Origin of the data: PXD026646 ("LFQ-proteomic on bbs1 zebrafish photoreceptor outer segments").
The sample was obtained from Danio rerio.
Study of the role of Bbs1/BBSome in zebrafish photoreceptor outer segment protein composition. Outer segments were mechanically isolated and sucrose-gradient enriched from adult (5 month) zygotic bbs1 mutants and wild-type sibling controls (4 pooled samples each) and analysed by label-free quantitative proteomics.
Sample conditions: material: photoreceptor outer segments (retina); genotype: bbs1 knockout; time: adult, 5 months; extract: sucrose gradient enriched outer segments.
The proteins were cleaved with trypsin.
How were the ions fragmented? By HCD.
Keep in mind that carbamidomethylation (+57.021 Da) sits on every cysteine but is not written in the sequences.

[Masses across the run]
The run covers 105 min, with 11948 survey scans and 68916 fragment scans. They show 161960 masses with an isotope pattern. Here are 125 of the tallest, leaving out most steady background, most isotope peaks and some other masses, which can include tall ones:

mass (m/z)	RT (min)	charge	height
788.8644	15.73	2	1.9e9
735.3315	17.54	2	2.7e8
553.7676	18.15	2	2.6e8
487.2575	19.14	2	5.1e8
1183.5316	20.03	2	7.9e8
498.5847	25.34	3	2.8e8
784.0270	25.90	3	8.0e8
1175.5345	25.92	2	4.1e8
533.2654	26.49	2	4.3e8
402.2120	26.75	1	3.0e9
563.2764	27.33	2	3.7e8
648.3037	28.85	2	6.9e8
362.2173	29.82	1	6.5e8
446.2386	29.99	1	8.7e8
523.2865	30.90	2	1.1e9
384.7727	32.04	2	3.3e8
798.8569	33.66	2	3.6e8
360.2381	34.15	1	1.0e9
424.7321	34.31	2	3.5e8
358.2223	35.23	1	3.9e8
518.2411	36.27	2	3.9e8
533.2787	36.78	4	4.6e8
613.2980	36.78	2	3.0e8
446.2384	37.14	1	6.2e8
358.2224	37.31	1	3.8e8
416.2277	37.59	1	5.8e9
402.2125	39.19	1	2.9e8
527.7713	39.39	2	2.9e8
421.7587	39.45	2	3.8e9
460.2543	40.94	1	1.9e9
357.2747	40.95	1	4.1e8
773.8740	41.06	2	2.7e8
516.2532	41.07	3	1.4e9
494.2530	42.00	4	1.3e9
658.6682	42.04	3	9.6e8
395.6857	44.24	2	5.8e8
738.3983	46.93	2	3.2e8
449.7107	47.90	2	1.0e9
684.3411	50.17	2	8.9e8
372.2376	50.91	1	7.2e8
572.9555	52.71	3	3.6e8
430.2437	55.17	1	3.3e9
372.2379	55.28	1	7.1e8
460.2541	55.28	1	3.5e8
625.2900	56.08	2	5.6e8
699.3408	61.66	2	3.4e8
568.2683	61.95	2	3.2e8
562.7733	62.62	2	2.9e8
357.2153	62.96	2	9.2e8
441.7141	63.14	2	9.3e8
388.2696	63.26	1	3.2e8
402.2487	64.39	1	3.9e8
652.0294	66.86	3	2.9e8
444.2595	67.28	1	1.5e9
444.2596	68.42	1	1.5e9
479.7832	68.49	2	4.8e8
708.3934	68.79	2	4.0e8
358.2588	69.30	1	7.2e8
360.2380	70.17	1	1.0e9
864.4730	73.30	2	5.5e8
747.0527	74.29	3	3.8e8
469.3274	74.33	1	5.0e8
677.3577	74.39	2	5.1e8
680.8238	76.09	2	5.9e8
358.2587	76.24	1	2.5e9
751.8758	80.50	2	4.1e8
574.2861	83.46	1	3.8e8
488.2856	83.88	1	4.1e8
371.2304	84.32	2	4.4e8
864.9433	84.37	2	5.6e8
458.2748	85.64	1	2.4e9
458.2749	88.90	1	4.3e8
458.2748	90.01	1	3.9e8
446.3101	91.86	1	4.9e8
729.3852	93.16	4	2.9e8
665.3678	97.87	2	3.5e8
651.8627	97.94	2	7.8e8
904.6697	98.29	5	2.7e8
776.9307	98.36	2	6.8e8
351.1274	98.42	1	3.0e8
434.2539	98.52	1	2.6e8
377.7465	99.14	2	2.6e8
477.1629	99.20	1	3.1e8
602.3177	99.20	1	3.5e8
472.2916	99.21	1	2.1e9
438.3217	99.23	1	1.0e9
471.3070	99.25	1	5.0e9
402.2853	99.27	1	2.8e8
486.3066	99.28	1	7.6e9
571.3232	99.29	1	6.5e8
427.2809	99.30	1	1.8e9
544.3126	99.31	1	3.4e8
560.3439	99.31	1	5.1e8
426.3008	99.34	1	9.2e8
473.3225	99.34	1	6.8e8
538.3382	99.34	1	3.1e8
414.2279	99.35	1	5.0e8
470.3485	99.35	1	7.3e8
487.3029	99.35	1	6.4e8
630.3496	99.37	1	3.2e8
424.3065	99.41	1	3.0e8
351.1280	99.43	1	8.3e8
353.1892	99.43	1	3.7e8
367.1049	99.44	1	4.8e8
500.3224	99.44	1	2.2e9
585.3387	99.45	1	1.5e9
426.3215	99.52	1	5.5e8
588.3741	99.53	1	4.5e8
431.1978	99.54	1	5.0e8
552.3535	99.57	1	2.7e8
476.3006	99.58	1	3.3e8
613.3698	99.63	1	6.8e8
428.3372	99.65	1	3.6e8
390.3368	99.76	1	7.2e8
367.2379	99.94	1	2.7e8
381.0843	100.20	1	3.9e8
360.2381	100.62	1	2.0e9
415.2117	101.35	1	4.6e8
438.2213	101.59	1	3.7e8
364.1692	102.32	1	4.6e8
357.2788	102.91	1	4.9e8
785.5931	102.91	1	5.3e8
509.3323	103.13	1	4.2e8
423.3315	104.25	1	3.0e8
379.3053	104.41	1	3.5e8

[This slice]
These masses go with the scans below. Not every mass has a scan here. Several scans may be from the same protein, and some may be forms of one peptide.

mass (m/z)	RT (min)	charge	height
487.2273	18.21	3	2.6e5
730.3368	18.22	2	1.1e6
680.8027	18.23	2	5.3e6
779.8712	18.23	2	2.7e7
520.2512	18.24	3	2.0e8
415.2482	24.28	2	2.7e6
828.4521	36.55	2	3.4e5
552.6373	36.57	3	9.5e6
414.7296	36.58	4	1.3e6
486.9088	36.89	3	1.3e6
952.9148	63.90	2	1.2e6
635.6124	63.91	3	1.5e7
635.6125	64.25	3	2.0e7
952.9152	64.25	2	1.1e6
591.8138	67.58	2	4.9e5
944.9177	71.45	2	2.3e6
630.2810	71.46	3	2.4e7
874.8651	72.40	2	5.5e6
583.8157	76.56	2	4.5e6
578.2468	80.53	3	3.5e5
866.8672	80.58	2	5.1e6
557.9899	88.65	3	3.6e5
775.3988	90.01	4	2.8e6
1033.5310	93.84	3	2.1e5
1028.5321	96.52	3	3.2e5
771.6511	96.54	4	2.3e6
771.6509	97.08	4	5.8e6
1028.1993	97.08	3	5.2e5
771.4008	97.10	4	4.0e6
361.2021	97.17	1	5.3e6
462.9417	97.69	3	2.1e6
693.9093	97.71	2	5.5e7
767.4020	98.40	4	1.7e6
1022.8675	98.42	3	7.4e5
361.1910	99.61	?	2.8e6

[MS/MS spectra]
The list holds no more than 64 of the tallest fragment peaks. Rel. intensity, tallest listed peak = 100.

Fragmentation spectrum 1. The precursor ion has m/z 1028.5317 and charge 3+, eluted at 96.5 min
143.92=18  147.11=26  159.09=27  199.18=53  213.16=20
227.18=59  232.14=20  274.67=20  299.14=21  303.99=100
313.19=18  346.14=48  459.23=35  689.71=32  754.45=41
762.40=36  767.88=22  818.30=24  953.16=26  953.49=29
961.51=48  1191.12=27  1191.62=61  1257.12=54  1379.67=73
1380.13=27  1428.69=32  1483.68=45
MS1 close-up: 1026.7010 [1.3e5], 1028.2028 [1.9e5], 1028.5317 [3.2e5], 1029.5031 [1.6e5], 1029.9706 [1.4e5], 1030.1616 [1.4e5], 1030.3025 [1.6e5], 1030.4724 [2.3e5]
Best hit: LIVGGMMGSSEVGVELPFQLM(+15.99)HPKPDAVK selected as M+1
Assignment confidence: low
Also possible: -
Peak labels: 147.11 y(1), 754.45 y(7), 762.40 y(13)^2+, 961.51 y(17)^2+, 1191.12 y(22)^2+, 1428.69 y(27)^2+, 227.18 b(2), 199.18 a(2), 1191.62 y(22)^2+ isotope

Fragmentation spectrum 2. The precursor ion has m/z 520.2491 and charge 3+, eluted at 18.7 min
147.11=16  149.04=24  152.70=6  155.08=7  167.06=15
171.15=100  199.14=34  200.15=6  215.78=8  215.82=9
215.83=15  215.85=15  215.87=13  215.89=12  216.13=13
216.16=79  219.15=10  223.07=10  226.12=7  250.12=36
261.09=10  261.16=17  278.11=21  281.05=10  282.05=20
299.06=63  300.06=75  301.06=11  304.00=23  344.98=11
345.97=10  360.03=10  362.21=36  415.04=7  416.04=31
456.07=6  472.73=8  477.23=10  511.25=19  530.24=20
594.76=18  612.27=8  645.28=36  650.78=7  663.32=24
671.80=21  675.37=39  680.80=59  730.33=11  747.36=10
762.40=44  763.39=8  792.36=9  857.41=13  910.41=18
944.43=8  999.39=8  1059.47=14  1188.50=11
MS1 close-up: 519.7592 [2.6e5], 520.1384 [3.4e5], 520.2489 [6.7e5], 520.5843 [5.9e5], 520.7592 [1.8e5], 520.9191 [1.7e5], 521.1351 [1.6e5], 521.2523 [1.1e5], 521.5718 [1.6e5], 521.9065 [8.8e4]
Best hit: VVATEDSGHSVDSGAK
Assignment confidence: very high
Also possible: -
Peak labels: 147.11 y(1), 362.21 y(4), 477.23 y(5), 663.32 y(7), 857.41 y(9), 944.43 y(10), 472.73 y(10)^2+, 1059.47 y(11), 530.24 y(11)^2+, 1188.50 y(12), 594.76 y(12)^2+, 645.28 y(13)^2+, 680.80 y(14)^2+, 730.33 y(15)^2+, 199.14 b(2), 671.80 y(14)-H2O^2+, 171.15 a(2)

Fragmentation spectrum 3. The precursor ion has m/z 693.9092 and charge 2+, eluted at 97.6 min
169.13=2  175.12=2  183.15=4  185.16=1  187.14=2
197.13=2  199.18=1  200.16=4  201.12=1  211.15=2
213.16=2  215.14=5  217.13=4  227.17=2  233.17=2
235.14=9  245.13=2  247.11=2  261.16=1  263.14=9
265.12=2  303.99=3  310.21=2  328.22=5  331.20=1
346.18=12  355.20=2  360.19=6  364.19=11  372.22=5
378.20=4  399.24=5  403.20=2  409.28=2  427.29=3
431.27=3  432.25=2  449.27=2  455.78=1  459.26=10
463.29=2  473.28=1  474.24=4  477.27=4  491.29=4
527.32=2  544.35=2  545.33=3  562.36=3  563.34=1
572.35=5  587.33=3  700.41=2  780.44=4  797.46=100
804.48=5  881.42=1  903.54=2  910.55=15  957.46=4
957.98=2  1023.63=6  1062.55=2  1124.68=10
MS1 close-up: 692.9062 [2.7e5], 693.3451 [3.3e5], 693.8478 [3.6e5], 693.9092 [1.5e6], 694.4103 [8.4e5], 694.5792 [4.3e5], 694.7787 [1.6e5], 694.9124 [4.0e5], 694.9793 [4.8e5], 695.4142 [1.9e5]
Best hit: VYTLLPLLANNR
Assignment confidence: very high
Also possible: -
Peak labels: 175.12 y(1), 403.20 y(3), 474.24 y(4), 587.33 y(5), 700.41 y(6), 797.46 y(7), 399.24 y(7)^2+, 910.55 y(8), 455.78 y(8)^2+, 1023.63 y(9), 1124.68 y(10), 263.14 b(2), 364.19 b(3), 477.27 b(4), 780.44 y(7)-NH3, 245.13 b(2)-H2O, 346.18 b(3)-H2O, 459.26 b(4)-H2O, 572.35 b(5)-H2O, 235.14 a(2), 449.27 a(4), 183.15 internal LP-CO, 187.14 internal TL-CO, 197.13 internal TL-H2O, 199.18 internal LL-CO, 211.15 internal LP, 215.14 internal TL, 227.17 internal LL, 247.11 internal YT-H2O, 265.12 internal YT, 310.21 internal TLL-H2O, 328.22 internal TLL, 360.19 internal YTL-H2O, 378.20 internal YTL, 491.29 internal YTLL

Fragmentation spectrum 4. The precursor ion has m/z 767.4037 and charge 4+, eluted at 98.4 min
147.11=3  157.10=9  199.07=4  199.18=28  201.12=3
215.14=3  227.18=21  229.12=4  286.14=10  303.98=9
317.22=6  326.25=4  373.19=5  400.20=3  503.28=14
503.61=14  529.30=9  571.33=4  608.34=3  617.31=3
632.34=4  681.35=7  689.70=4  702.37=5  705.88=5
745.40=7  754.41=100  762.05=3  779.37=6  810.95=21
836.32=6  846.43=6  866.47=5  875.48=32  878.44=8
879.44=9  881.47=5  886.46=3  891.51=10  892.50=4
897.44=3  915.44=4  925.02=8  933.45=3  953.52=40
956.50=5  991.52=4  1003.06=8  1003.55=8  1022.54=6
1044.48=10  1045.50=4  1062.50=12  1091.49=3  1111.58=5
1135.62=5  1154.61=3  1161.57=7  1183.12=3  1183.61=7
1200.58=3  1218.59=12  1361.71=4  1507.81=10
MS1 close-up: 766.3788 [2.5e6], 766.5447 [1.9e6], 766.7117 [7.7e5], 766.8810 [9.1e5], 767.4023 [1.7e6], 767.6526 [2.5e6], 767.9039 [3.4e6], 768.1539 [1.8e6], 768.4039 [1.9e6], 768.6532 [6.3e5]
Best hit: LIVGGMMGSSEVGVELPFQLMHPKPDAVK
Assignment confidence: very high
Also possible: -
Peak labels: 147.11 y(1), 317.22 y(3), 529.30 y(5), 891.51 y(8), 1022.54 y(9), 1135.62 y(10), 632.34 y(11)^2+, 705.88 y(12)^2+, 1507.81 y(13), 754.41 y(13)^2+, 503.28 y(13)^3+, 810.95 y(14)^2+, 875.48 y(15)^2+, 925.02 y(16)^2+, 953.52 y(17)^2+, 1003.06 y(18)^2+, 1154.61 y(21)^2+, 1183.12 y(22)^2+, 227.18 b(2), 326.25 b(3), 571.33 b(6), 702.37 b(7), 846.43 b(9), 933.45 b(10), 1062.50 b(11), 1161.57 b(12), 1218.59 b(13), 745.40 y(13)-H2O^2+, 866.47 y(15)-H2O^2+, 915.44 b(10)-H2O, 1044.48 b(11)-H2O, 1200.58 b(13)-H2O, 199.18 a(2), 157.10 internal VG, 201.12 internal EV-CO, 229.12 internal EV, 286.14 internal EVG, 373.19 internal PFQ, 608.34 internal PKPDAV, 617.31 internal PFQLM, 503.61 y(13)^3+ isotope

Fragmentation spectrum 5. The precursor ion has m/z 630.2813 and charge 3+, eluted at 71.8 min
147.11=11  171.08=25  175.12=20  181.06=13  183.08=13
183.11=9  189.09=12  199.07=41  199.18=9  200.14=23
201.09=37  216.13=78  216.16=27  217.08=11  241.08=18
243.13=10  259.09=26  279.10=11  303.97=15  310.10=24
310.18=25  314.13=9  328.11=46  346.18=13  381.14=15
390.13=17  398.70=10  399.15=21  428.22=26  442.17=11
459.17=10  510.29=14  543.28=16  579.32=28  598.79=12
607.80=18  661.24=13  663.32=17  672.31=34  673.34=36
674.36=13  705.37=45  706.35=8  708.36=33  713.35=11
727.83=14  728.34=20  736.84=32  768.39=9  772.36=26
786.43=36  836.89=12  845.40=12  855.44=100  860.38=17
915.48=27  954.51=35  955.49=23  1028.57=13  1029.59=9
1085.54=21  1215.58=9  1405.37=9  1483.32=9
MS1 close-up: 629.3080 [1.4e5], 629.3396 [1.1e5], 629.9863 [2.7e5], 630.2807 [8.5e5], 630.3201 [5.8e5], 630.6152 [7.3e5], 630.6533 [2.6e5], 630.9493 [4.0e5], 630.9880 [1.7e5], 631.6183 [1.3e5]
Best hit: ESEAEEEMVFEEFKR
Assignment confidence: very high
Also possible: -
Peak labels: 175.12 y(1), 579.32 y(4), 708.36 y(5), 855.44 y(6), 428.22 y(6)^2+, 954.51 y(7), 1085.54 y(8), 543.28 y(8)^2+, 607.80 y(9)^2+, 672.31 y(10)^2+, 736.84 y(11)^2+, 772.36 y(12)^2+, 836.89 y(13)^2+, 217.08 b(2), 346.18 y(5)-NH3^2+, 598.79 y(9)-H2O^2+, 663.32 y(10)-H2O^2+, 727.83 y(11)-H2O^2+, 728.34 y(11)-NH3^2+, 199.07 b(2)-H2O, 328.11 b(3)-H2O, 399.15 b(4)-H2O, 189.09 a(2), 183.08 internal EA-H2O, 201.09 internal EA, 241.08 internal EE-H2O, 259.09 internal EE, 390.13 internal EEM, 459.17 internal EAEE
Likely also present: AKPTDAEM(+15.99)LEIYSLYK, 3+, precursor 629.99. Ions: 147.11 y(1), 200.14 b(2), 310.18 y(2), 510.29 y(4), 860.38 b(8), 915.48 y(7), 1028.57 y(8)

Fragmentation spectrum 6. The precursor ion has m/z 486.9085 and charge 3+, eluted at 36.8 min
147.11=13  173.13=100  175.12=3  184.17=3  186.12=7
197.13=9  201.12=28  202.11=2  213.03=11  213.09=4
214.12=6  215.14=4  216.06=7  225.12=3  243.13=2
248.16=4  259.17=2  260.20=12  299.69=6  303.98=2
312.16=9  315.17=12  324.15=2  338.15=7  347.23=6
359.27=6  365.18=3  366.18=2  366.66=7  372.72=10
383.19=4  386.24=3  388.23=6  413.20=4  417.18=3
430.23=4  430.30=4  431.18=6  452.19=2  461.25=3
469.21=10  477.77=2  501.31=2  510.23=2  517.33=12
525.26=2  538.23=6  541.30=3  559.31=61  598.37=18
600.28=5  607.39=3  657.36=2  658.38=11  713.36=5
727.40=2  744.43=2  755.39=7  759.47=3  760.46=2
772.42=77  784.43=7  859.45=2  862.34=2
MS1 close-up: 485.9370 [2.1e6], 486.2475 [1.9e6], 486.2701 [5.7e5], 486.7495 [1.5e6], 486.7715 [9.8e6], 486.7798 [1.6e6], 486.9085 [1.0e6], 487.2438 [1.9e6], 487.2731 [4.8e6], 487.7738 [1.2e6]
Best hit: QT(-18.01)YYHGEPINVR
Assignment confidence: very low
Also possible: -
Peak labels: 175.12 y(1), 388.23 y(3), 501.31 y(4), 598.37 y(5), 299.69 y(5)^2+, 727.40 y(6), 784.43 y(7), 461.25 y(8)^2+, 538.23 b(4), 338.15 b(5)^2+, 366.66 b(6)^2+, 431.18 b(7)^2+

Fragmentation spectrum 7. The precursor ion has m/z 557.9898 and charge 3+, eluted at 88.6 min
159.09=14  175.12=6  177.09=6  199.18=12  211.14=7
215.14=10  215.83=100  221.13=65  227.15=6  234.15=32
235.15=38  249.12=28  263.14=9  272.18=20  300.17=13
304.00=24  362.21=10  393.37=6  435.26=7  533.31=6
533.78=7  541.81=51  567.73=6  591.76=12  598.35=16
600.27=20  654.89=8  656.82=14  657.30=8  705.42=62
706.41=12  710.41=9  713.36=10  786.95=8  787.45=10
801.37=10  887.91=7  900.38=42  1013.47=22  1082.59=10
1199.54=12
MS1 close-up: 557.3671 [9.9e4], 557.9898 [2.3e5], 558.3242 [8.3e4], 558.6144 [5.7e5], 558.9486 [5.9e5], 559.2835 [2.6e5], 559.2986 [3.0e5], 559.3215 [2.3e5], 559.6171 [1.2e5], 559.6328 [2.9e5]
Against scan 3, the neutral mass is about 285.14 Da heavier. Shared peaks include that scan's b(2) and y(1). Shifted by that mass, divided by the ion's charge: that scan's y(7) to 1082.59 (y(9) here), y(7)^2+ to 541.81 (y(9)^2+ here), y(8)^2+ to 598.35 (y(10)^2+ here).
Best hit: VYTLLPLLANNRER
Assignment confidence: high
Also possible: -
Peak labels: 175.12 y(1), 1082.59 y(9), 541.81 y(9)^2+, 598.35 y(10)^2+, 654.89 y(11)^2+, 705.42 y(12)^2+, 786.95 y(13)^2+, 263.14 b(2), 235.15 a(2), 787.45 y(13)^2+ isotope
Likely also present: TFLIWINEEDHTR, 3+, precursor 558.61. Ions: 249.12 b(2), 362.21 b(3), 657.30 y(5), 900.38 y(7), 1199.54 y(9)

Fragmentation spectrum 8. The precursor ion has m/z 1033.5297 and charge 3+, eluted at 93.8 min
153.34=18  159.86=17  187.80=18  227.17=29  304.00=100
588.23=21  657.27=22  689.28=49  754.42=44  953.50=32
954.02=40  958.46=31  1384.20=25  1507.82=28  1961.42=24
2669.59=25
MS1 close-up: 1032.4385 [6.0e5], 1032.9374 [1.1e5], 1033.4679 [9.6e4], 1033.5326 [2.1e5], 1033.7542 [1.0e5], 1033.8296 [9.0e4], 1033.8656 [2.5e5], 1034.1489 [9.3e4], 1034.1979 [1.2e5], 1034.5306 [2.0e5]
Compared with scan 4, this peptide measures about 31.98 Da heavier. The peaks in common include that scan's b(2), y(13), y(13)^2+ and y(17)^2+.
Best hit: LIVGGM(+15.99)M(+15.99)GSSEVGVELPFQLMHPKPDAVK
Assignment confidence: low
Also possible: -
Peak labels: 1507.82 y(13), 754.42 y(13)^2+, 953.50 y(17)^2+, 227.17 b(2)

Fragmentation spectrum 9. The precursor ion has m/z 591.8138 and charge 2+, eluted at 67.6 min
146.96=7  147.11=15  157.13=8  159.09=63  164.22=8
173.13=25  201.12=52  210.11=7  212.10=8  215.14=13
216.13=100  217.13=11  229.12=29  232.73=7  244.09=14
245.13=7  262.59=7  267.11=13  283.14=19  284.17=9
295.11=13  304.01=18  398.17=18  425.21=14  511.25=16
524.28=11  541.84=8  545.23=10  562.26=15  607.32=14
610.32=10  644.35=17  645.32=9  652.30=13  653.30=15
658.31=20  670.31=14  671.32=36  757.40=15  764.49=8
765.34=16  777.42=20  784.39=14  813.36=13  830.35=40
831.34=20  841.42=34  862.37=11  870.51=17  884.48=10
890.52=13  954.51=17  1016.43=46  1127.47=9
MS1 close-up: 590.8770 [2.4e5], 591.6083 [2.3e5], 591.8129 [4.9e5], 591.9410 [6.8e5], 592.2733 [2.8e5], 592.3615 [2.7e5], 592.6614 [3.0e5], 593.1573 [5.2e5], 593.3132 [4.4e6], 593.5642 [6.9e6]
Best hit: EVLGIM(+15.99)VSYR
Assignment confidence: very high
Also possible: -
Peak labels: 425.21 y(3), 524.28 y(4), 671.32 y(5), 784.39 y(6), 841.42 y(7), 954.51 y(8), 229.12 b(2), 607.32 y(5)-CH4SO, 653.30 y(5)-H2O, 201.12 a(2)

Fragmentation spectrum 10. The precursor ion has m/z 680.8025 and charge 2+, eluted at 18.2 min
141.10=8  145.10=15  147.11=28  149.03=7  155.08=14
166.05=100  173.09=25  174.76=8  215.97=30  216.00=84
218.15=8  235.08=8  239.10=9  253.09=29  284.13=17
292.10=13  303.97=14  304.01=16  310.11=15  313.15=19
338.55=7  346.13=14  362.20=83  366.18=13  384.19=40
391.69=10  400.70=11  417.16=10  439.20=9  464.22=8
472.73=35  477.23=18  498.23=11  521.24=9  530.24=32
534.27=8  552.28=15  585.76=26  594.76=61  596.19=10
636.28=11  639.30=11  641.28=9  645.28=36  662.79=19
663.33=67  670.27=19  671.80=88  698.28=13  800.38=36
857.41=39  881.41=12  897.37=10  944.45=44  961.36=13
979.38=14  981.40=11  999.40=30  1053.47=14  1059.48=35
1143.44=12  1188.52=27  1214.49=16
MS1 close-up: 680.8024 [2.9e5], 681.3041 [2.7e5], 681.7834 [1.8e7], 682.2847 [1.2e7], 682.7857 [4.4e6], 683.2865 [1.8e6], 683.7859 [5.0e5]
Relative to scan 2, this peptide measures about 198.14 Da lighter. The two peak together, so the shorter may have broken off the longer in the ion source. The peaks in common include scan 2's y(9), y(10), y(10)^2+, y(11), y(11)^2+, y(12), y(12)^2+ and y(13)^2+.
Best hit: ATEDSGHSVDSGAK
Assignment confidence: very high
Also possible: -
Peak labels: 147.11 y(1), 218.15 y(2), 362.20 y(4), 477.23 y(5), 663.33 y(7), 800.38 y(8), 400.70 y(8)^2+, 857.41 y(9), 944.45 y(10), 472.73 y(10)^2+, 1059.48 y(11), 530.24 y(11)^2+, 1188.52 y(12), 594.76 y(12)^2+, 645.28 y(13)^2+, 173.09 b(2), 417.16 b(4), 698.28 b(7), 999.40 b(10), 1143.44 b(12), 1214.49 b(13), 391.69 y(8)-H2O^2+, 464.22 y(10)-NH3^2+, 521.24 y(11)-H2O^2+, 585.76 y(12)-H2O^2+, 636.28 y(13)-H2O^2+, 155.08 b(2)-H2O, 284.13 b(3)-H2O, 981.40 b(10)-H2O, 145.10 a(2), 671.80 p-H2O^2+, 346.13 internal TED, 439.20 internal HSVD

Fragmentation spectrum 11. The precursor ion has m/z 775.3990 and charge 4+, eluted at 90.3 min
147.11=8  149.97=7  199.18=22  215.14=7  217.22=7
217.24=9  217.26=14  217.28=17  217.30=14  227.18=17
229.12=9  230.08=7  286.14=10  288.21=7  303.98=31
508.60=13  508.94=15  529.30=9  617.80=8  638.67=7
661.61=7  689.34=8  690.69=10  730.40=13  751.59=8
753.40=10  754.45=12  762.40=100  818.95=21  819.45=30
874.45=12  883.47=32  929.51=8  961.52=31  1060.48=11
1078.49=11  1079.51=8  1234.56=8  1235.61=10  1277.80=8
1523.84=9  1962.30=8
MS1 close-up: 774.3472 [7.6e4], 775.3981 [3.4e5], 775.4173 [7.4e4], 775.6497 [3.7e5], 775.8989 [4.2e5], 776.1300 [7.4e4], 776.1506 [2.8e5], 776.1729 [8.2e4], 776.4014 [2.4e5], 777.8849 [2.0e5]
Best hit: LIVGGMM(+15.99)GSSEVGVELPFQLM(+15.99)HPKPDAVK
Assignment confidence: low
Also possible: LIVGGM(+15.99)MGSSEVGVELPFQLM(+15.99)HPKPDAVK (low)
The site of the modification is ambiguous.
Peak labels (best match): 147.11 y(1), 529.30 y(5), 754.45 y(7), 762.40 y(13)^2+, 508.60 y(13)^3+, 818.95 y(14)^2+, 883.47 y(15)^2+, 961.52 y(17)^2+, 227.18 b(2), 1078.49 b(11), 1234.56 b(13), 730.40 y(13)-CH4SO^2+, 753.40 y(13)-H2O^2+, 874.45 y(15)-H2O^2+, 929.51 y(17)-CH4SO^2+, 1060.48 b(11)-H2O, 199.18 a(2), 229.12 internal EV, 286.14 internal EVG, 508.94 y(13)^3+ isotope, 819.45 y(14)^2+ isotope

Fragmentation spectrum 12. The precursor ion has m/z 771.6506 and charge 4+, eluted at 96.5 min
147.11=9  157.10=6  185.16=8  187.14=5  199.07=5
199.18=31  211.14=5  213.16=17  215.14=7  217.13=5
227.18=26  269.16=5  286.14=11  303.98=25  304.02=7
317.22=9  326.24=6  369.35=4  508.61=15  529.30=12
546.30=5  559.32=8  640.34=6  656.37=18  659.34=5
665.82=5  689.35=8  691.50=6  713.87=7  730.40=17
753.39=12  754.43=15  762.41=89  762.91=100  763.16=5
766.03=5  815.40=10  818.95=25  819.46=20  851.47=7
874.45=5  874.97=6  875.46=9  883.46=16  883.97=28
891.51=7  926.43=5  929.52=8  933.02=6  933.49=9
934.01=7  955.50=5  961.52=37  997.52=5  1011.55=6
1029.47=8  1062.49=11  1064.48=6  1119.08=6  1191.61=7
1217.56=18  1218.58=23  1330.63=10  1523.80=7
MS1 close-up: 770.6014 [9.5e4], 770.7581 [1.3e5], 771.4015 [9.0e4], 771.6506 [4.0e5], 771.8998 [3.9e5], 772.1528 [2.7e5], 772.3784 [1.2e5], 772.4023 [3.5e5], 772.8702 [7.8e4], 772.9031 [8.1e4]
Best hit: LIVGGMMGSSEVGVELPFQLM(+15.99)HPKPDAVK selected as M+1
Assignment confidence: very high
Also possible: -
Peak labels: 147.11 y(1), 317.22 y(3), 529.30 y(5), 754.43 y(7), 891.51 y(8), 640.34 y(11)^2+, 713.87 y(12)^2+, 1523.80 y(13), 762.41 y(13)^2+, 508.61 y(13)^3+, 818.95 y(14)^2+, 546.30 y(14)^3+, 883.46 y(15)^2+, 933.02 y(16)^2+, 961.52 y(17)^2+, 1119.08 y(20)^2+, 227.18 b(2), 326.24 b(3), 1062.49 b(11), 1218.58 b(13), 730.40 y(13)-CH4SO^2+, 753.39 y(13)-H2O^2+, 851.47 y(15)-CH4SO^2+, 874.45 y(15)-H2O^2+, 874.97 y(15)-NH3^2+, 199.18 a(2), 157.10 internal VG, 185.16 internal IV-CO, 211.14 internal LP, 213.16 internal IV, 286.14 internal EVG, 762.91 y(13)^2+ isotope

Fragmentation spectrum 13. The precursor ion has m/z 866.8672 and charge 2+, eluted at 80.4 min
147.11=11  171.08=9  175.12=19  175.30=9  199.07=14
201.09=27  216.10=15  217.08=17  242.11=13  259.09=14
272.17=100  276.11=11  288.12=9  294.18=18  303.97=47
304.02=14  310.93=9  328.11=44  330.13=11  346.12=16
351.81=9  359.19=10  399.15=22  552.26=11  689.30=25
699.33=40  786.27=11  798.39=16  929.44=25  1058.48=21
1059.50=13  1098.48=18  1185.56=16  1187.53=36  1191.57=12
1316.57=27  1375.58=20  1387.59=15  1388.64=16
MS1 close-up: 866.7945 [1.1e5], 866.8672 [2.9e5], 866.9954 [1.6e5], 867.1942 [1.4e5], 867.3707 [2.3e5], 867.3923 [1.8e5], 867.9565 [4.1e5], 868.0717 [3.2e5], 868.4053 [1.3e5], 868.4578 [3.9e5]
Relative to scan 5, this peptide measures about 156.10 Da lighter. Recurring here: scan 5's b(2). Moved by the same mass: scan 5's y(5) to 552.26 (y(4) here), y(6) to 699.33 (y(5) here), y(7) to 798.39 (y(6) here), y(8) to 929.44 (y(7) here).
Best hit: ESEAEEEMVFEEFK
Assignment confidence: very high
Also possible: -
Peak labels: 147.11 y(1), 294.18 y(2), 552.26 y(4), 699.33 y(5), 798.39 y(6), 929.44 y(7), 1058.48 y(8), 1187.53 y(9), 1316.57 y(10), 1387.59 y(11), 217.08 b(2), 346.12 b(3), 199.07 b(2)-H2O, 328.11 b(3)-H2O, 399.15 b(4)-H2O, 786.27 b(7)-H2O, 201.09 internal EA, 259.09 internal EE, 288.12 internal SEA, 330.13 internal EAE

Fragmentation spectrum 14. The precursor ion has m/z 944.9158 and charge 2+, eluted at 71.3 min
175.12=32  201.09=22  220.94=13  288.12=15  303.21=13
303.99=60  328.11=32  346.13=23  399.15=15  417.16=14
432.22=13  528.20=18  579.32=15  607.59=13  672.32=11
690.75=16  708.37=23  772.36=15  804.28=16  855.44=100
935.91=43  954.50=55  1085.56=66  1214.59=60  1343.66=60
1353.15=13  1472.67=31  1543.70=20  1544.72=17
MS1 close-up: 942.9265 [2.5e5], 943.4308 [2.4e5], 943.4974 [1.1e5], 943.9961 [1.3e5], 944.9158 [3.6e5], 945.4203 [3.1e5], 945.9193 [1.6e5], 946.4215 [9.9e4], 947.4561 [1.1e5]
Same neutral mass as scan 5, in a different charge state and at about the same time. Recurring here: that scan's y(1), y(4), y(5), y(6), y(7), y(8), y(10)^2+ and y(12)^2+.
Best hit: ESEAEEEMVFEEFKR
Assignment confidence: very high
Also possible: -
Peak labels: 175.12 y(1), 303.21 y(2), 579.32 y(4), 708.37 y(5), 855.44 y(6), 954.50 y(7), 1085.56 y(8), 1214.59 y(9), 1343.66 y(10), 672.32 y(10)^2+, 1472.67 y(11), 1543.70 y(12), 772.36 y(12)^2+, 346.13 b(3), 417.16 b(4), 804.28 b(7), 328.11 b(3)-H2O, 399.15 b(4)-H2O, 528.20 b(5)-H2O, 935.91 p-H2O^2+, 201.09 internal EA, 288.12 internal SEA

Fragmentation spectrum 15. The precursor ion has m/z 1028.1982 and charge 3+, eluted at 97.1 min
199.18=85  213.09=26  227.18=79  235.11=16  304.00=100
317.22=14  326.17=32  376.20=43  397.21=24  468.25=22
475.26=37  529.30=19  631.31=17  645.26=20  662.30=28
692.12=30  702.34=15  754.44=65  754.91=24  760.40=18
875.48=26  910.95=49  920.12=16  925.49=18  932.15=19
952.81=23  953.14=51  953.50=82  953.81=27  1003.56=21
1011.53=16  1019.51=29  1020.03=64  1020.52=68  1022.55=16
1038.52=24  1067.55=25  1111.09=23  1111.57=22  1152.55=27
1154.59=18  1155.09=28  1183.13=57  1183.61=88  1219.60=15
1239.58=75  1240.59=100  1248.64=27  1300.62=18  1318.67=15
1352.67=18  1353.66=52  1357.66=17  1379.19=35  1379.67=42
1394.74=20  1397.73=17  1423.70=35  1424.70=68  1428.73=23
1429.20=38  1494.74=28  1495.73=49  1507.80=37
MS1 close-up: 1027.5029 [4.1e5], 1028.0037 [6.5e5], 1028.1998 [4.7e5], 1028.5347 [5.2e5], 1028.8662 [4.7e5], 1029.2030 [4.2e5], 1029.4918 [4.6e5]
Relative to scan 4, the neutral mass is about 15.99 Da heavier. Shared peaks include scan 4's y(3), y(5), y(9), y(13), y(15)^2+, y(17)^2+, y(21)^2+ and y(22)^2+.
Best hit: LIVGGM(+15.99)MGSSEVGVELPFQLMHPKPDAVK
Assignment confidence: high
Also possible: LIVGGMM(+15.99)GSSEVGVELPFQLMHPKPDAVK (very low)
The site of the modification is ambiguous.
Peak labels (best match): 317.22 y(3), 529.30 y(5), 754.44 y(7), 1022.55 y(9), 1507.80 y(13), 875.48 y(15)^2+, 953.50 y(17)^2+, 1067.55 y(19)^2+, 1111.09 y(20)^2+, 1154.59 y(21)^2+, 1183.13 y(22)^2+, 1248.64 y(23)^2+, 1379.19 y(26)^2+, 1428.73 y(27)^2+, 952.81 y(27)^3+, 227.18 b(2), 199.18 a(2), 953.14 y(27)^3+ isotope, 1155.09 y(21)^2+ isotope

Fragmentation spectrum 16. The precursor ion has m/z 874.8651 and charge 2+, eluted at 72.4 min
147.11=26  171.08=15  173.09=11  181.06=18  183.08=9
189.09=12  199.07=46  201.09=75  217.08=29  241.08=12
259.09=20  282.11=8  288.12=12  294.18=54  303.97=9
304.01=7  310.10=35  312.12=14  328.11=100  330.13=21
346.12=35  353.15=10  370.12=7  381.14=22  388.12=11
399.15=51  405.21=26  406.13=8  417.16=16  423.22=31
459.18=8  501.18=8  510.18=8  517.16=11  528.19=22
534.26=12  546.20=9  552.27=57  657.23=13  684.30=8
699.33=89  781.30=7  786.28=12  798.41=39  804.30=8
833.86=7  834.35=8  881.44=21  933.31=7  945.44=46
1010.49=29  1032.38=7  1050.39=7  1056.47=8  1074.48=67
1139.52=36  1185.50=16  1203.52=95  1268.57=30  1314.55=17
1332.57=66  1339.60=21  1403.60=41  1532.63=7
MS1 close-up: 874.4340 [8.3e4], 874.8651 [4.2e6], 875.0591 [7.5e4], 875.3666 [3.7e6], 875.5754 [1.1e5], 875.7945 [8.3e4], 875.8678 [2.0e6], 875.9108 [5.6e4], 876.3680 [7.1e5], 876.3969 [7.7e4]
Compared with scan 13, this peptide measures about 16.00 Da heavier. Shared peaks include scan 13's b(2), b(3), y(1), y(2), y(4), y(5) and y(6). Moved by the same mass: scan 13's y(7) to 945.44, y(8) to 1074.48, y(9) to 1203.52, y(10) to 1332.57, y(11) to 1403.60.
Best hit: ESEAEEEM(+15.99)VFEEFK
Assignment confidence: very high
Also possible: -
Peak labels: 147.11 y(1), 294.18 y(2), 423.22 y(3), 552.27 y(4), 699.33 y(5), 798.41 y(6), 945.44 y(7), 1074.48 y(8), 1203.52 y(9), 1332.57 y(10), 1403.60 y(11), 217.08 b(2), 346.12 b(3), 417.16 b(4), 546.20 b(5), 804.30 b(7), 1050.39 b(9), 405.21 y(3)-H2O, 534.26 y(4)-H2O, 881.44 y(7)-CH4SO, 1010.49 y(8)-CH4SO, 1056.47 y(8)-H2O, 1139.52 y(9)-CH4SO, 1268.57 y(10)-CH4SO, 1314.55 y(10)-H2O, 1339.60 y(11)-CH4SO, 199.07 b(2)-H2O, 328.11 b(3)-H2O, 399.15 b(4)-H2O, 528.19 b(5)-H2O, 657.23 b(6)-H2O, 786.28 b(7)-H2O, 933.31 b(8)-H2O, 1032.38 b(9)-H2O, 189.09 a(2), 173.09 internal EA-CO, 183.08 internal EA-H2O, 201.09 internal EA, 241.08 internal EE-H2O, 259.09 internal EE, 288.12 internal SEA, 312.12 internal EAE-H2O, 330.13 internal EAE, 406.13 internal EEM(+15.99)

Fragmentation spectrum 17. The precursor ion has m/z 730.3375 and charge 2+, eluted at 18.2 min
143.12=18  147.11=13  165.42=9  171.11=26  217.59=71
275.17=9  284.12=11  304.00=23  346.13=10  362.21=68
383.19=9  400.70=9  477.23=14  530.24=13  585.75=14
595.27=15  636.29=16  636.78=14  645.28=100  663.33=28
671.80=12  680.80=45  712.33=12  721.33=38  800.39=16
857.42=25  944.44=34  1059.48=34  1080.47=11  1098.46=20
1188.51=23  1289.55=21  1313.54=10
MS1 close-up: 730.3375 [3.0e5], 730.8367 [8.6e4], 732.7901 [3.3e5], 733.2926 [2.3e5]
Against scan 2, the neutral mass is about 99.07 Da lighter. The two peak together, so the shorter may have broken off the longer in the ion source. The peaks in common include scan 2's y(7), y(9), y(10), y(11), y(11)^2+, y(12), y(13)^2+ and y(14)^2+.
Best hit: VATEDSGHSVDSGAK
Assignment confidence: very high
Also possible: -
Peak labels: 147.11 y(1), 275.17 y(3), 362.21 y(4), 477.23 y(5), 663.33 y(7), 800.39 y(8), 400.70 y(8)^2+, 857.42 y(9), 944.44 y(10), 1059.48 y(11), 530.24 y(11)^2+, 1188.51 y(12), 1289.55 y(13), 645.28 y(13)^2+, 680.80 y(14)^2+, 171.11 b(2), 1098.46 b(11), 1313.54 b(14), 585.75 y(12)-H2O^2+, 636.29 y(13)-H2O^2+, 636.78 y(13)-NH3^2+, 671.80 y(14)-H2O^2+, 383.19 b(4)-H2O, 1080.47 b(11)-H2O, 143.12 a(2), 721.33 p-H2O^2+, 346.13 internal TED

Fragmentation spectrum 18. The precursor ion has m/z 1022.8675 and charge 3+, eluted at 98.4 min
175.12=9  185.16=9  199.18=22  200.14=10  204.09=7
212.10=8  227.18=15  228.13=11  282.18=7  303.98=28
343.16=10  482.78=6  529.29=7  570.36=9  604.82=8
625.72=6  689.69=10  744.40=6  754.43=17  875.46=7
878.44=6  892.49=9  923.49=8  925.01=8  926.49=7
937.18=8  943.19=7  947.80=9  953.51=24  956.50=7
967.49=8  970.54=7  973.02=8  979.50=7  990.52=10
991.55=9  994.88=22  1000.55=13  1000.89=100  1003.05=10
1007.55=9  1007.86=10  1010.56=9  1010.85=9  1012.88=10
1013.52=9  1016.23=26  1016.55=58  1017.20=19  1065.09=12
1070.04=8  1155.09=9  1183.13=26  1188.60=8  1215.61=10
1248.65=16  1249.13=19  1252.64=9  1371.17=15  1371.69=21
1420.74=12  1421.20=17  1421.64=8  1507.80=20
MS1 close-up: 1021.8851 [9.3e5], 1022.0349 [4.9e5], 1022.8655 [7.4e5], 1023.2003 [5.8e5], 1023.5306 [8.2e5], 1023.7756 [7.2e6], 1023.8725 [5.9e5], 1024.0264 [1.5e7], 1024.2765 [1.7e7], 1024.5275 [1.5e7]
Same neutral mass as scan 4, at another charge and at about the same time. Recurring here: that scan's b(2), y(5), y(13), y(15)^2+, y(16)^2+, y(17)^2+, y(18)^2+ and y(22)^2+.
Best hit: LIVGGMMGSSEVGVELPFQLMHPKPDAVK
Assignment confidence: high
Also possible: -
Peak labels: 529.29 y(5), 1507.80 y(13), 875.46 y(15)^2+, 925.01 y(16)^2+, 953.51 y(17)^2+, 1003.05 y(18)^2+, 1183.13 y(22)^2+, 1248.65 y(23)^2+, 1371.17 y(26)^2+, 1420.74 y(27)^2+, 227.18 b(2), 199.18 a(2), 1017.20 p-NH3^3+

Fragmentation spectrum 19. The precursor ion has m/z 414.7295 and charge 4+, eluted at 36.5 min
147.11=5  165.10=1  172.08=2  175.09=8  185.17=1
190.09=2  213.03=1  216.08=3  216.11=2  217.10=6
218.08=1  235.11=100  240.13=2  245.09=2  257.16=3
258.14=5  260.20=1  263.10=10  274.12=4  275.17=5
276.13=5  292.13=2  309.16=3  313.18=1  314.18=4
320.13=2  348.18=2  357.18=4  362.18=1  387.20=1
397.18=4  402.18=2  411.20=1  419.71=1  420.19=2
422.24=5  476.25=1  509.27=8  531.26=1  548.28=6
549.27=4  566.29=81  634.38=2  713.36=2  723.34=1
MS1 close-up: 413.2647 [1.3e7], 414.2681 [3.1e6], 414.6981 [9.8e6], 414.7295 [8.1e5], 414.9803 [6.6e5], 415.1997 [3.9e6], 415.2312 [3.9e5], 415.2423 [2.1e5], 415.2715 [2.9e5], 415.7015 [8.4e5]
Best hit: LKHEDTNLASSSIIK
Assignment confidence: high
Also possible: -
Peak labels: 147.11 y(1), 260.20 y(2), 634.38 y(6), 419.71 b(7)^2+, 476.25 b(8)^2+, 566.29 y(11)-NH3^2+, 411.20 b(7)-NH3^2+

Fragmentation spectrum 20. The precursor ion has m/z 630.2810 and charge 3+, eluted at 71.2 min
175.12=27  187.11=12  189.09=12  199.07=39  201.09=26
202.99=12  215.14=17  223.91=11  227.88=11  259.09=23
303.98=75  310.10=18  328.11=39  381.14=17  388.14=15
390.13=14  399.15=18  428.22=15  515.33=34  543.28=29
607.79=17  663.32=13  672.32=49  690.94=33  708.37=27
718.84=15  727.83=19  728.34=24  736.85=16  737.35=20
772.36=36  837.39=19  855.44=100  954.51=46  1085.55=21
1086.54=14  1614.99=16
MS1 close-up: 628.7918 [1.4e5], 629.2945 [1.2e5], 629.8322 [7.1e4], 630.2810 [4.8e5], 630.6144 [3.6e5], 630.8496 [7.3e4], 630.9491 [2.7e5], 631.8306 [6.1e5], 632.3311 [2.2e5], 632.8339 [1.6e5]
The same precursor as scan 5. The peaks in common include that scan's y(6)^2+, y(7), y(8), y(8)^2+, y(9)^2+, y(10)^2+, y(11)^2+ and y(12)^2+.
Best hit: ESEAEEEMVFEEFKR
Assignment confidence: very high
Also possible: -
Peak labels: 175.12 y(1), 708.37 y(5), 855.44 y(6), 428.22 y(6)^2+, 954.51 y(7), 1085.55 y(8), 543.28 y(8)^2+, 607.79 y(9)^2+, 672.32 y(10)^2+, 736.85 y(11)^2+, 772.36 y(12)^2+, 663.32 y(10)-H2O^2+, 727.83 y(11)-H2O^2+, 199.07 b(2)-H2O, 328.11 b(3)-H2O, 399.15 b(4)-H2O, 189.09 a(2), 201.09 internal EA, 259.09 internal EE, 388.14 internal EEE, 390.13 internal EEM, 728.34 y(11)-H2O^2+ isotope, 737.35 y(11)^2+ isotope

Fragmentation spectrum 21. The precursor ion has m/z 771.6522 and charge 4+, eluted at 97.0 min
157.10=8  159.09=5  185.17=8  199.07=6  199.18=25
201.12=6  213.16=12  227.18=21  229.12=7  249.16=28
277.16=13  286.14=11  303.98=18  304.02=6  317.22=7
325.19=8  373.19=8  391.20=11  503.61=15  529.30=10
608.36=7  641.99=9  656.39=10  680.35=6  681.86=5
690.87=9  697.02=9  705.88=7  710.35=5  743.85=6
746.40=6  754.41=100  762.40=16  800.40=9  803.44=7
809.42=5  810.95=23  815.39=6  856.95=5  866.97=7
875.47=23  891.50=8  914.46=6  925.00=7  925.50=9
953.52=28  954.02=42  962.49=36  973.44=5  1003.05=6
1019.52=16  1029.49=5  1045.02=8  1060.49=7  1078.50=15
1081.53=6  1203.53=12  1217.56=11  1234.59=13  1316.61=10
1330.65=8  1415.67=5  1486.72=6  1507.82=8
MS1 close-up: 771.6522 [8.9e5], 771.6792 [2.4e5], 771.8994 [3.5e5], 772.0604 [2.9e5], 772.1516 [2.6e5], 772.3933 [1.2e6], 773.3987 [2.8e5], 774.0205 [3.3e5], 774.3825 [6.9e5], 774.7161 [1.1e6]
Best hit: LIVGGMM(+15.99)GSSEVGVELPFQLMHPKPDAVK selected as M+1
Assignment confidence: low
Also possible: LIVGGM(+15.99)MGSSEVGVELPFQLMHPKPDAVK selected as M+1 (low)
The site of the modification is ambiguous.
Peak labels (best match): 317.22 y(3), 529.30 y(5), 891.50 y(8), 705.88 y(12)^2+, 1507.82 y(13), 754.41 y(13)^2+, 810.95 y(14)^2+, 875.47 y(15)^2+, 925.00 y(16)^2+, 953.52 y(17)^2+, 1003.05 y(18)^2+, 227.18 b(2), 1078.50 b(11), 1234.59 b(13), 866.97 y(15)-NH3^2+, 1060.49 b(11)-H2O, 199.18 a(2), 157.10 internal VG, 185.17 internal IV-CO, 201.12 internal EV-CO, 213.16 internal IV, 229.12 internal EV, 286.14 internal EVG, 373.19 internal PFQ, 925.50 y(16)^2+ isotope, 954.02 y(17)^2+ isotope

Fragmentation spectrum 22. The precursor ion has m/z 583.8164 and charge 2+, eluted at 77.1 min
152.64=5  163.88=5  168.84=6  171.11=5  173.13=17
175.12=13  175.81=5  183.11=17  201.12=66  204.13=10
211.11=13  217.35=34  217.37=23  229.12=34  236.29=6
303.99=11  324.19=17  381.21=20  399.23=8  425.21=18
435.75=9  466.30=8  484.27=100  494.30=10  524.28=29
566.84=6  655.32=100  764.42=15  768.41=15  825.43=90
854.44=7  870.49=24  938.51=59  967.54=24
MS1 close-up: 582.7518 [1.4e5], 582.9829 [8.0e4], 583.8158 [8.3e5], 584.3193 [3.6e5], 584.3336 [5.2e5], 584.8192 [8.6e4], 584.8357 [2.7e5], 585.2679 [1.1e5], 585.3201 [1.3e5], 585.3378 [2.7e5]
Relative to scan 9, the neutral mass is about 15.99 Da lighter. Shared peaks include scan 9's b(2), y(3) and y(4). Shifted by that mass: that scan's y(5) to 655.32, y(6) to 768.41, y(7) to 825.43, y(8) to 938.51.
Best hit: EVLGIMVSYR
Assignment confidence: very high
Also possible: -
Peak labels: 175.12 y(1), 425.21 y(3), 524.28 y(4), 655.32 y(5), 768.41 y(6), 825.43 y(7), 938.51 y(8), 229.12 b(2), 399.23 b(4), 211.11 b(2)-H2O, 324.19 b(3)-H2O, 381.21 b(4)-H2O, 494.30 b(5)-H2O, 201.12 a(2), 171.11 internal LG

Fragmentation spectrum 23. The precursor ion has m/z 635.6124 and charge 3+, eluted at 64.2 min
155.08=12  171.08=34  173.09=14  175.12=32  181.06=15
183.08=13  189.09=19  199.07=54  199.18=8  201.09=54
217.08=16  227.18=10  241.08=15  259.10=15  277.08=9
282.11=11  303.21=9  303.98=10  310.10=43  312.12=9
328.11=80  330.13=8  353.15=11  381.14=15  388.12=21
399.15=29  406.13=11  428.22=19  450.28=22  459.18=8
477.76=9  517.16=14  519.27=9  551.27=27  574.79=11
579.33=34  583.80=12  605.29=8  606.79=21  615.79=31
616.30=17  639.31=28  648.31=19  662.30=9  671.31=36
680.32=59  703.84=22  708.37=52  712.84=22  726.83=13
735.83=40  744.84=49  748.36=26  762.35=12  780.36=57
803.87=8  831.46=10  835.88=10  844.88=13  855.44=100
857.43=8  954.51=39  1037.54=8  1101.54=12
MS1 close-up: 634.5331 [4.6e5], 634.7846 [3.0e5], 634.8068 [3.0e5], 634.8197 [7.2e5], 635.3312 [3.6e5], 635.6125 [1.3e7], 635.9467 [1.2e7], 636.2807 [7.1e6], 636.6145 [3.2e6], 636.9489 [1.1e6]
Compared with scan 5, this peptide measures about 15.99 Da heavier. The peaks in common include that scan's b(2), y(1), y(4), y(5), y(6), y(6)^2+ and y(7). Shifted by that mass, divided by the ion's charge: that scan's y(8) to 1101.54, y(8)^2+ to 551.27, y(9)^2+ to 615.79, y(10)^2+ to 680.32, y(11)^2+ to 744.84.
Best hit: ESEAEEEM(+15.99)VFEEFKR
Assignment confidence: very high
Also possible: -
Peak labels: 175.12 y(1), 303.21 y(2), 450.28 y(3), 579.33 y(4), 708.37 y(5), 855.44 y(6), 428.22 y(6)^2+, 954.51 y(7), 477.76 y(7)^2+, 1101.54 y(8), 551.27 y(8)^2+, 615.79 y(9)^2+, 680.32 y(10)^2+, 744.84 y(11)^2+, 780.36 y(12)^2+, 844.88 y(13)^2+, 217.08 b(2), 1037.54 y(8)-CH4SO, 519.27 y(8)-CH4SO^2+, 583.80 y(9)-CH4SO^2+, 606.79 y(9)-H2O^2+, 648.31 y(10)-CH4SO^2+, 671.31 y(10)-H2O^2+, 712.84 y(11)-CH4SO^2+, 735.83 y(11)-H2O^2+, 748.36 y(12)-CH4SO^2+, 835.88 y(13)-H2O^2+, 199.07 b(2)-H2O, 328.11 b(3)-H2O, 399.15 b(4)-H2O, 189.09 a(2), 173.09 internal EA-CO, 183.08 internal EA-H2O, 201.09 internal EA, 277.08 internal EM(+15.99), 312.12 internal EAE-H2O, 330.13 internal EAE, 388.12 internal EEM(+15.99)-H2O, 406.13 internal EEM(+15.99)

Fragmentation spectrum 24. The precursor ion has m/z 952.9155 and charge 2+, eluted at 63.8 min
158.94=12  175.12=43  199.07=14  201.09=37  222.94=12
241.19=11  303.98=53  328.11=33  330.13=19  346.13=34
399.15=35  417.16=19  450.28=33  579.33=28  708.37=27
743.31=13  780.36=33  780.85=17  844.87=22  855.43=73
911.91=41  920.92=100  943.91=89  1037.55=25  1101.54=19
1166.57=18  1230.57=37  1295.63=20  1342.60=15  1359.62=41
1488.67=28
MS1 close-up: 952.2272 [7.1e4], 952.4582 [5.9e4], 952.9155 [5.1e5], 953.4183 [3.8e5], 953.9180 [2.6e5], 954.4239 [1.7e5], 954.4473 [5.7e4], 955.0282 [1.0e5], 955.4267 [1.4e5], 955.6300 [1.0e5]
The same neutral mass as scan 23, at another charge and at about the same time. The peaks in common include that scan's y(1), y(3), y(4), y(5), y(6), y(8), y(12)^2+ and y(13)^2+.
Best hit: ESEAEEEM(+15.99)VFEEFKR
Assignment confidence: very high
Also possible: -
Peak labels: 175.12 y(1), 450.28 y(3), 579.33 y(4), 708.37 y(5), 855.43 y(6), 1101.54 y(8), 1230.57 y(9), 1359.62 y(10), 1488.67 y(11), 780.36 y(12)^2+, 844.87 y(13)^2+, 346.13 b(3), 417.16 b(4), 1295.63 y(10)-CH4SO, 1342.60 y(10)-NH3, 199.07 b(2)-H2O, 328.11 b(3)-H2O, 399.15 b(4)-H2O, 920.92 p-CH4SO^2+, 943.91 p-H2O^2+, 201.09 internal EA, 330.13 internal EAE

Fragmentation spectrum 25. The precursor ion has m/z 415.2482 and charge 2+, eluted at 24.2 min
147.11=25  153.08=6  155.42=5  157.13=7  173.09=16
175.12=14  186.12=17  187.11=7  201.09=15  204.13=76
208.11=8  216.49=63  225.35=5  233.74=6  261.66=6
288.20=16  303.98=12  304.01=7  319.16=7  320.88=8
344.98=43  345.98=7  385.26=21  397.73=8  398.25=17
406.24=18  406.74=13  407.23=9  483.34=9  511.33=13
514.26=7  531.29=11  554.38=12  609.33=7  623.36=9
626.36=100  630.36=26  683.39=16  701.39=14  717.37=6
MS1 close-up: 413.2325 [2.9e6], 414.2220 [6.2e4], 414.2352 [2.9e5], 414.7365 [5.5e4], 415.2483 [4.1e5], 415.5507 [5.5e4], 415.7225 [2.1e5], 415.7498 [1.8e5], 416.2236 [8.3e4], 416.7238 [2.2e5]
Best hit: RGIALDGK
Assignment confidence: low
Also possible: RGLALDGK (very low)
I/L variants: identical fragment masses.
Peak labels (best match): 147.11 y(1), 204.13 y(2), 319.16 y(3), 398.25 b(4), 511.33 b(5), 626.36 b(6), 683.39 b(7), 186.12 y(2)-H2O, 187.11 y(2)-NH3, 609.33 b(6)-NH3, 483.34 a(5), 406.24 p-H2O^2+, 406.74 p-NH3^2+

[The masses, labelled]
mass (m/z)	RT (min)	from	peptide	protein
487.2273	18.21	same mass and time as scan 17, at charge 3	VATEDSGHSVDSGAK	saga
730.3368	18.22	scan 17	VATEDSGHSVDSGAK	saga
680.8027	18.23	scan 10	ATEDSGHSVDSGAK	saga
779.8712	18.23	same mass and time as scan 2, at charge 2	VVATEDSGHSVDSGAK	saga
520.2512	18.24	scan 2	VVATEDSGHSVDSGAK	saga
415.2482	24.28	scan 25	RGIALDGK (I or L uncertain)	saga
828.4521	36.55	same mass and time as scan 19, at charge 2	LKHEDTNLASSSIIK	saga
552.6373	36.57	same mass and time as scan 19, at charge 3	LKHEDTNLASSSIIK	saga
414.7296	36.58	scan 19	LKHEDTNLASSSIIK	saga
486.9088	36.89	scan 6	QT(-18.01)YYHGEPINVR (only a guess)	saga, if the peptide is right
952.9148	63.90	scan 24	ESEAEEEM(+15.99)VFEEFKR	saga
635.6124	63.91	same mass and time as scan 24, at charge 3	ESEAEEEM(+15.99)VFEEFKR	saga
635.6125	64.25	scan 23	ESEAEEEM(+15.99)VFEEFKR	saga
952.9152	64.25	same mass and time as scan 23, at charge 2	ESEAEEEM(+15.99)VFEEFKR	saga
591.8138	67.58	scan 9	EVLGIM(+15.99)VSYR	saga
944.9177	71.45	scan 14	ESEAEEEMVFEEFKR	saga
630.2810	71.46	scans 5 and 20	ESEAEEEMVFEEFKR	saga
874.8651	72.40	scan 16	ESEAEEEM(+15.99)VFEEFK	saga
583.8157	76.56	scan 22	EVLGIMVSYR	saga
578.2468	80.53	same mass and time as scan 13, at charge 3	ESEAEEEMVFEEFK	saga
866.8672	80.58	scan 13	ESEAEEEMVFEEFK	saga
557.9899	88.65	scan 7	VYTLLPLLANNRER	saga
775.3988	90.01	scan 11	LIVGGMM(+15.99)GSSEVGVELPFQLM(+15.99)HPKPDAVK (site uncertain)	saga
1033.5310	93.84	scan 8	LIVGGM(+15.99)M(+15.99)GSSEVGVELPFQLMHPKPDAVK (uncertain)	saga, if the peptide is right
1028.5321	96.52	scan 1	LIVGGMMGSSEVGVELPFQLM(+15.99)HPKPDAVK selected as M+1 (uncertain)	saga, if the peptide is right
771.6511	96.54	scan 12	LIVGGMMGSSEVGVELPFQLM(+15.99)HPKPDAVK selected as M+1	saga
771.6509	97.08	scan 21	LIVGGMM(+15.99)GSSEVGVELPFQLMHPKPDAVK selected as M+1 (site uncertain)	saga
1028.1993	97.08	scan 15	LIVGGM(+15.99)MGSSEVGVELPFQLMHPKPDAVK (site uncertain)	saga
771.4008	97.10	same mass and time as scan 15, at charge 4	LIVGGM(+15.99)MGSSEVGVELPFQLMHPKPDAVK (site uncertain)	saga
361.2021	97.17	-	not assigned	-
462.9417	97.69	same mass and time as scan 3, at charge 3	VYTLLPLLANNR	saga
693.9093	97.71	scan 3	VYTLLPLLANNR	saga
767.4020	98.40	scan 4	LIVGGMMGSSEVGVELPFQLMHPKPDAVK	saga
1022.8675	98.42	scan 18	LIVGGMMGSSEVGVELPFQLMHPKPDAVK	saga
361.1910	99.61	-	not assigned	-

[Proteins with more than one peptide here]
- Scans 2, 3, 4, 5, 7, 9, 10, 11, 12, 13, 14, 15, 16, 17, 18, 19, 20, 21, 22, 23, 24 and 25: 11 peptides of S-arrestin (saga, Q6NUV2). These scans cover residues 253-268, 272-308, 314-323 and 328-371 of its 392 residues. Scans 1, 6 and 8 may belong here too.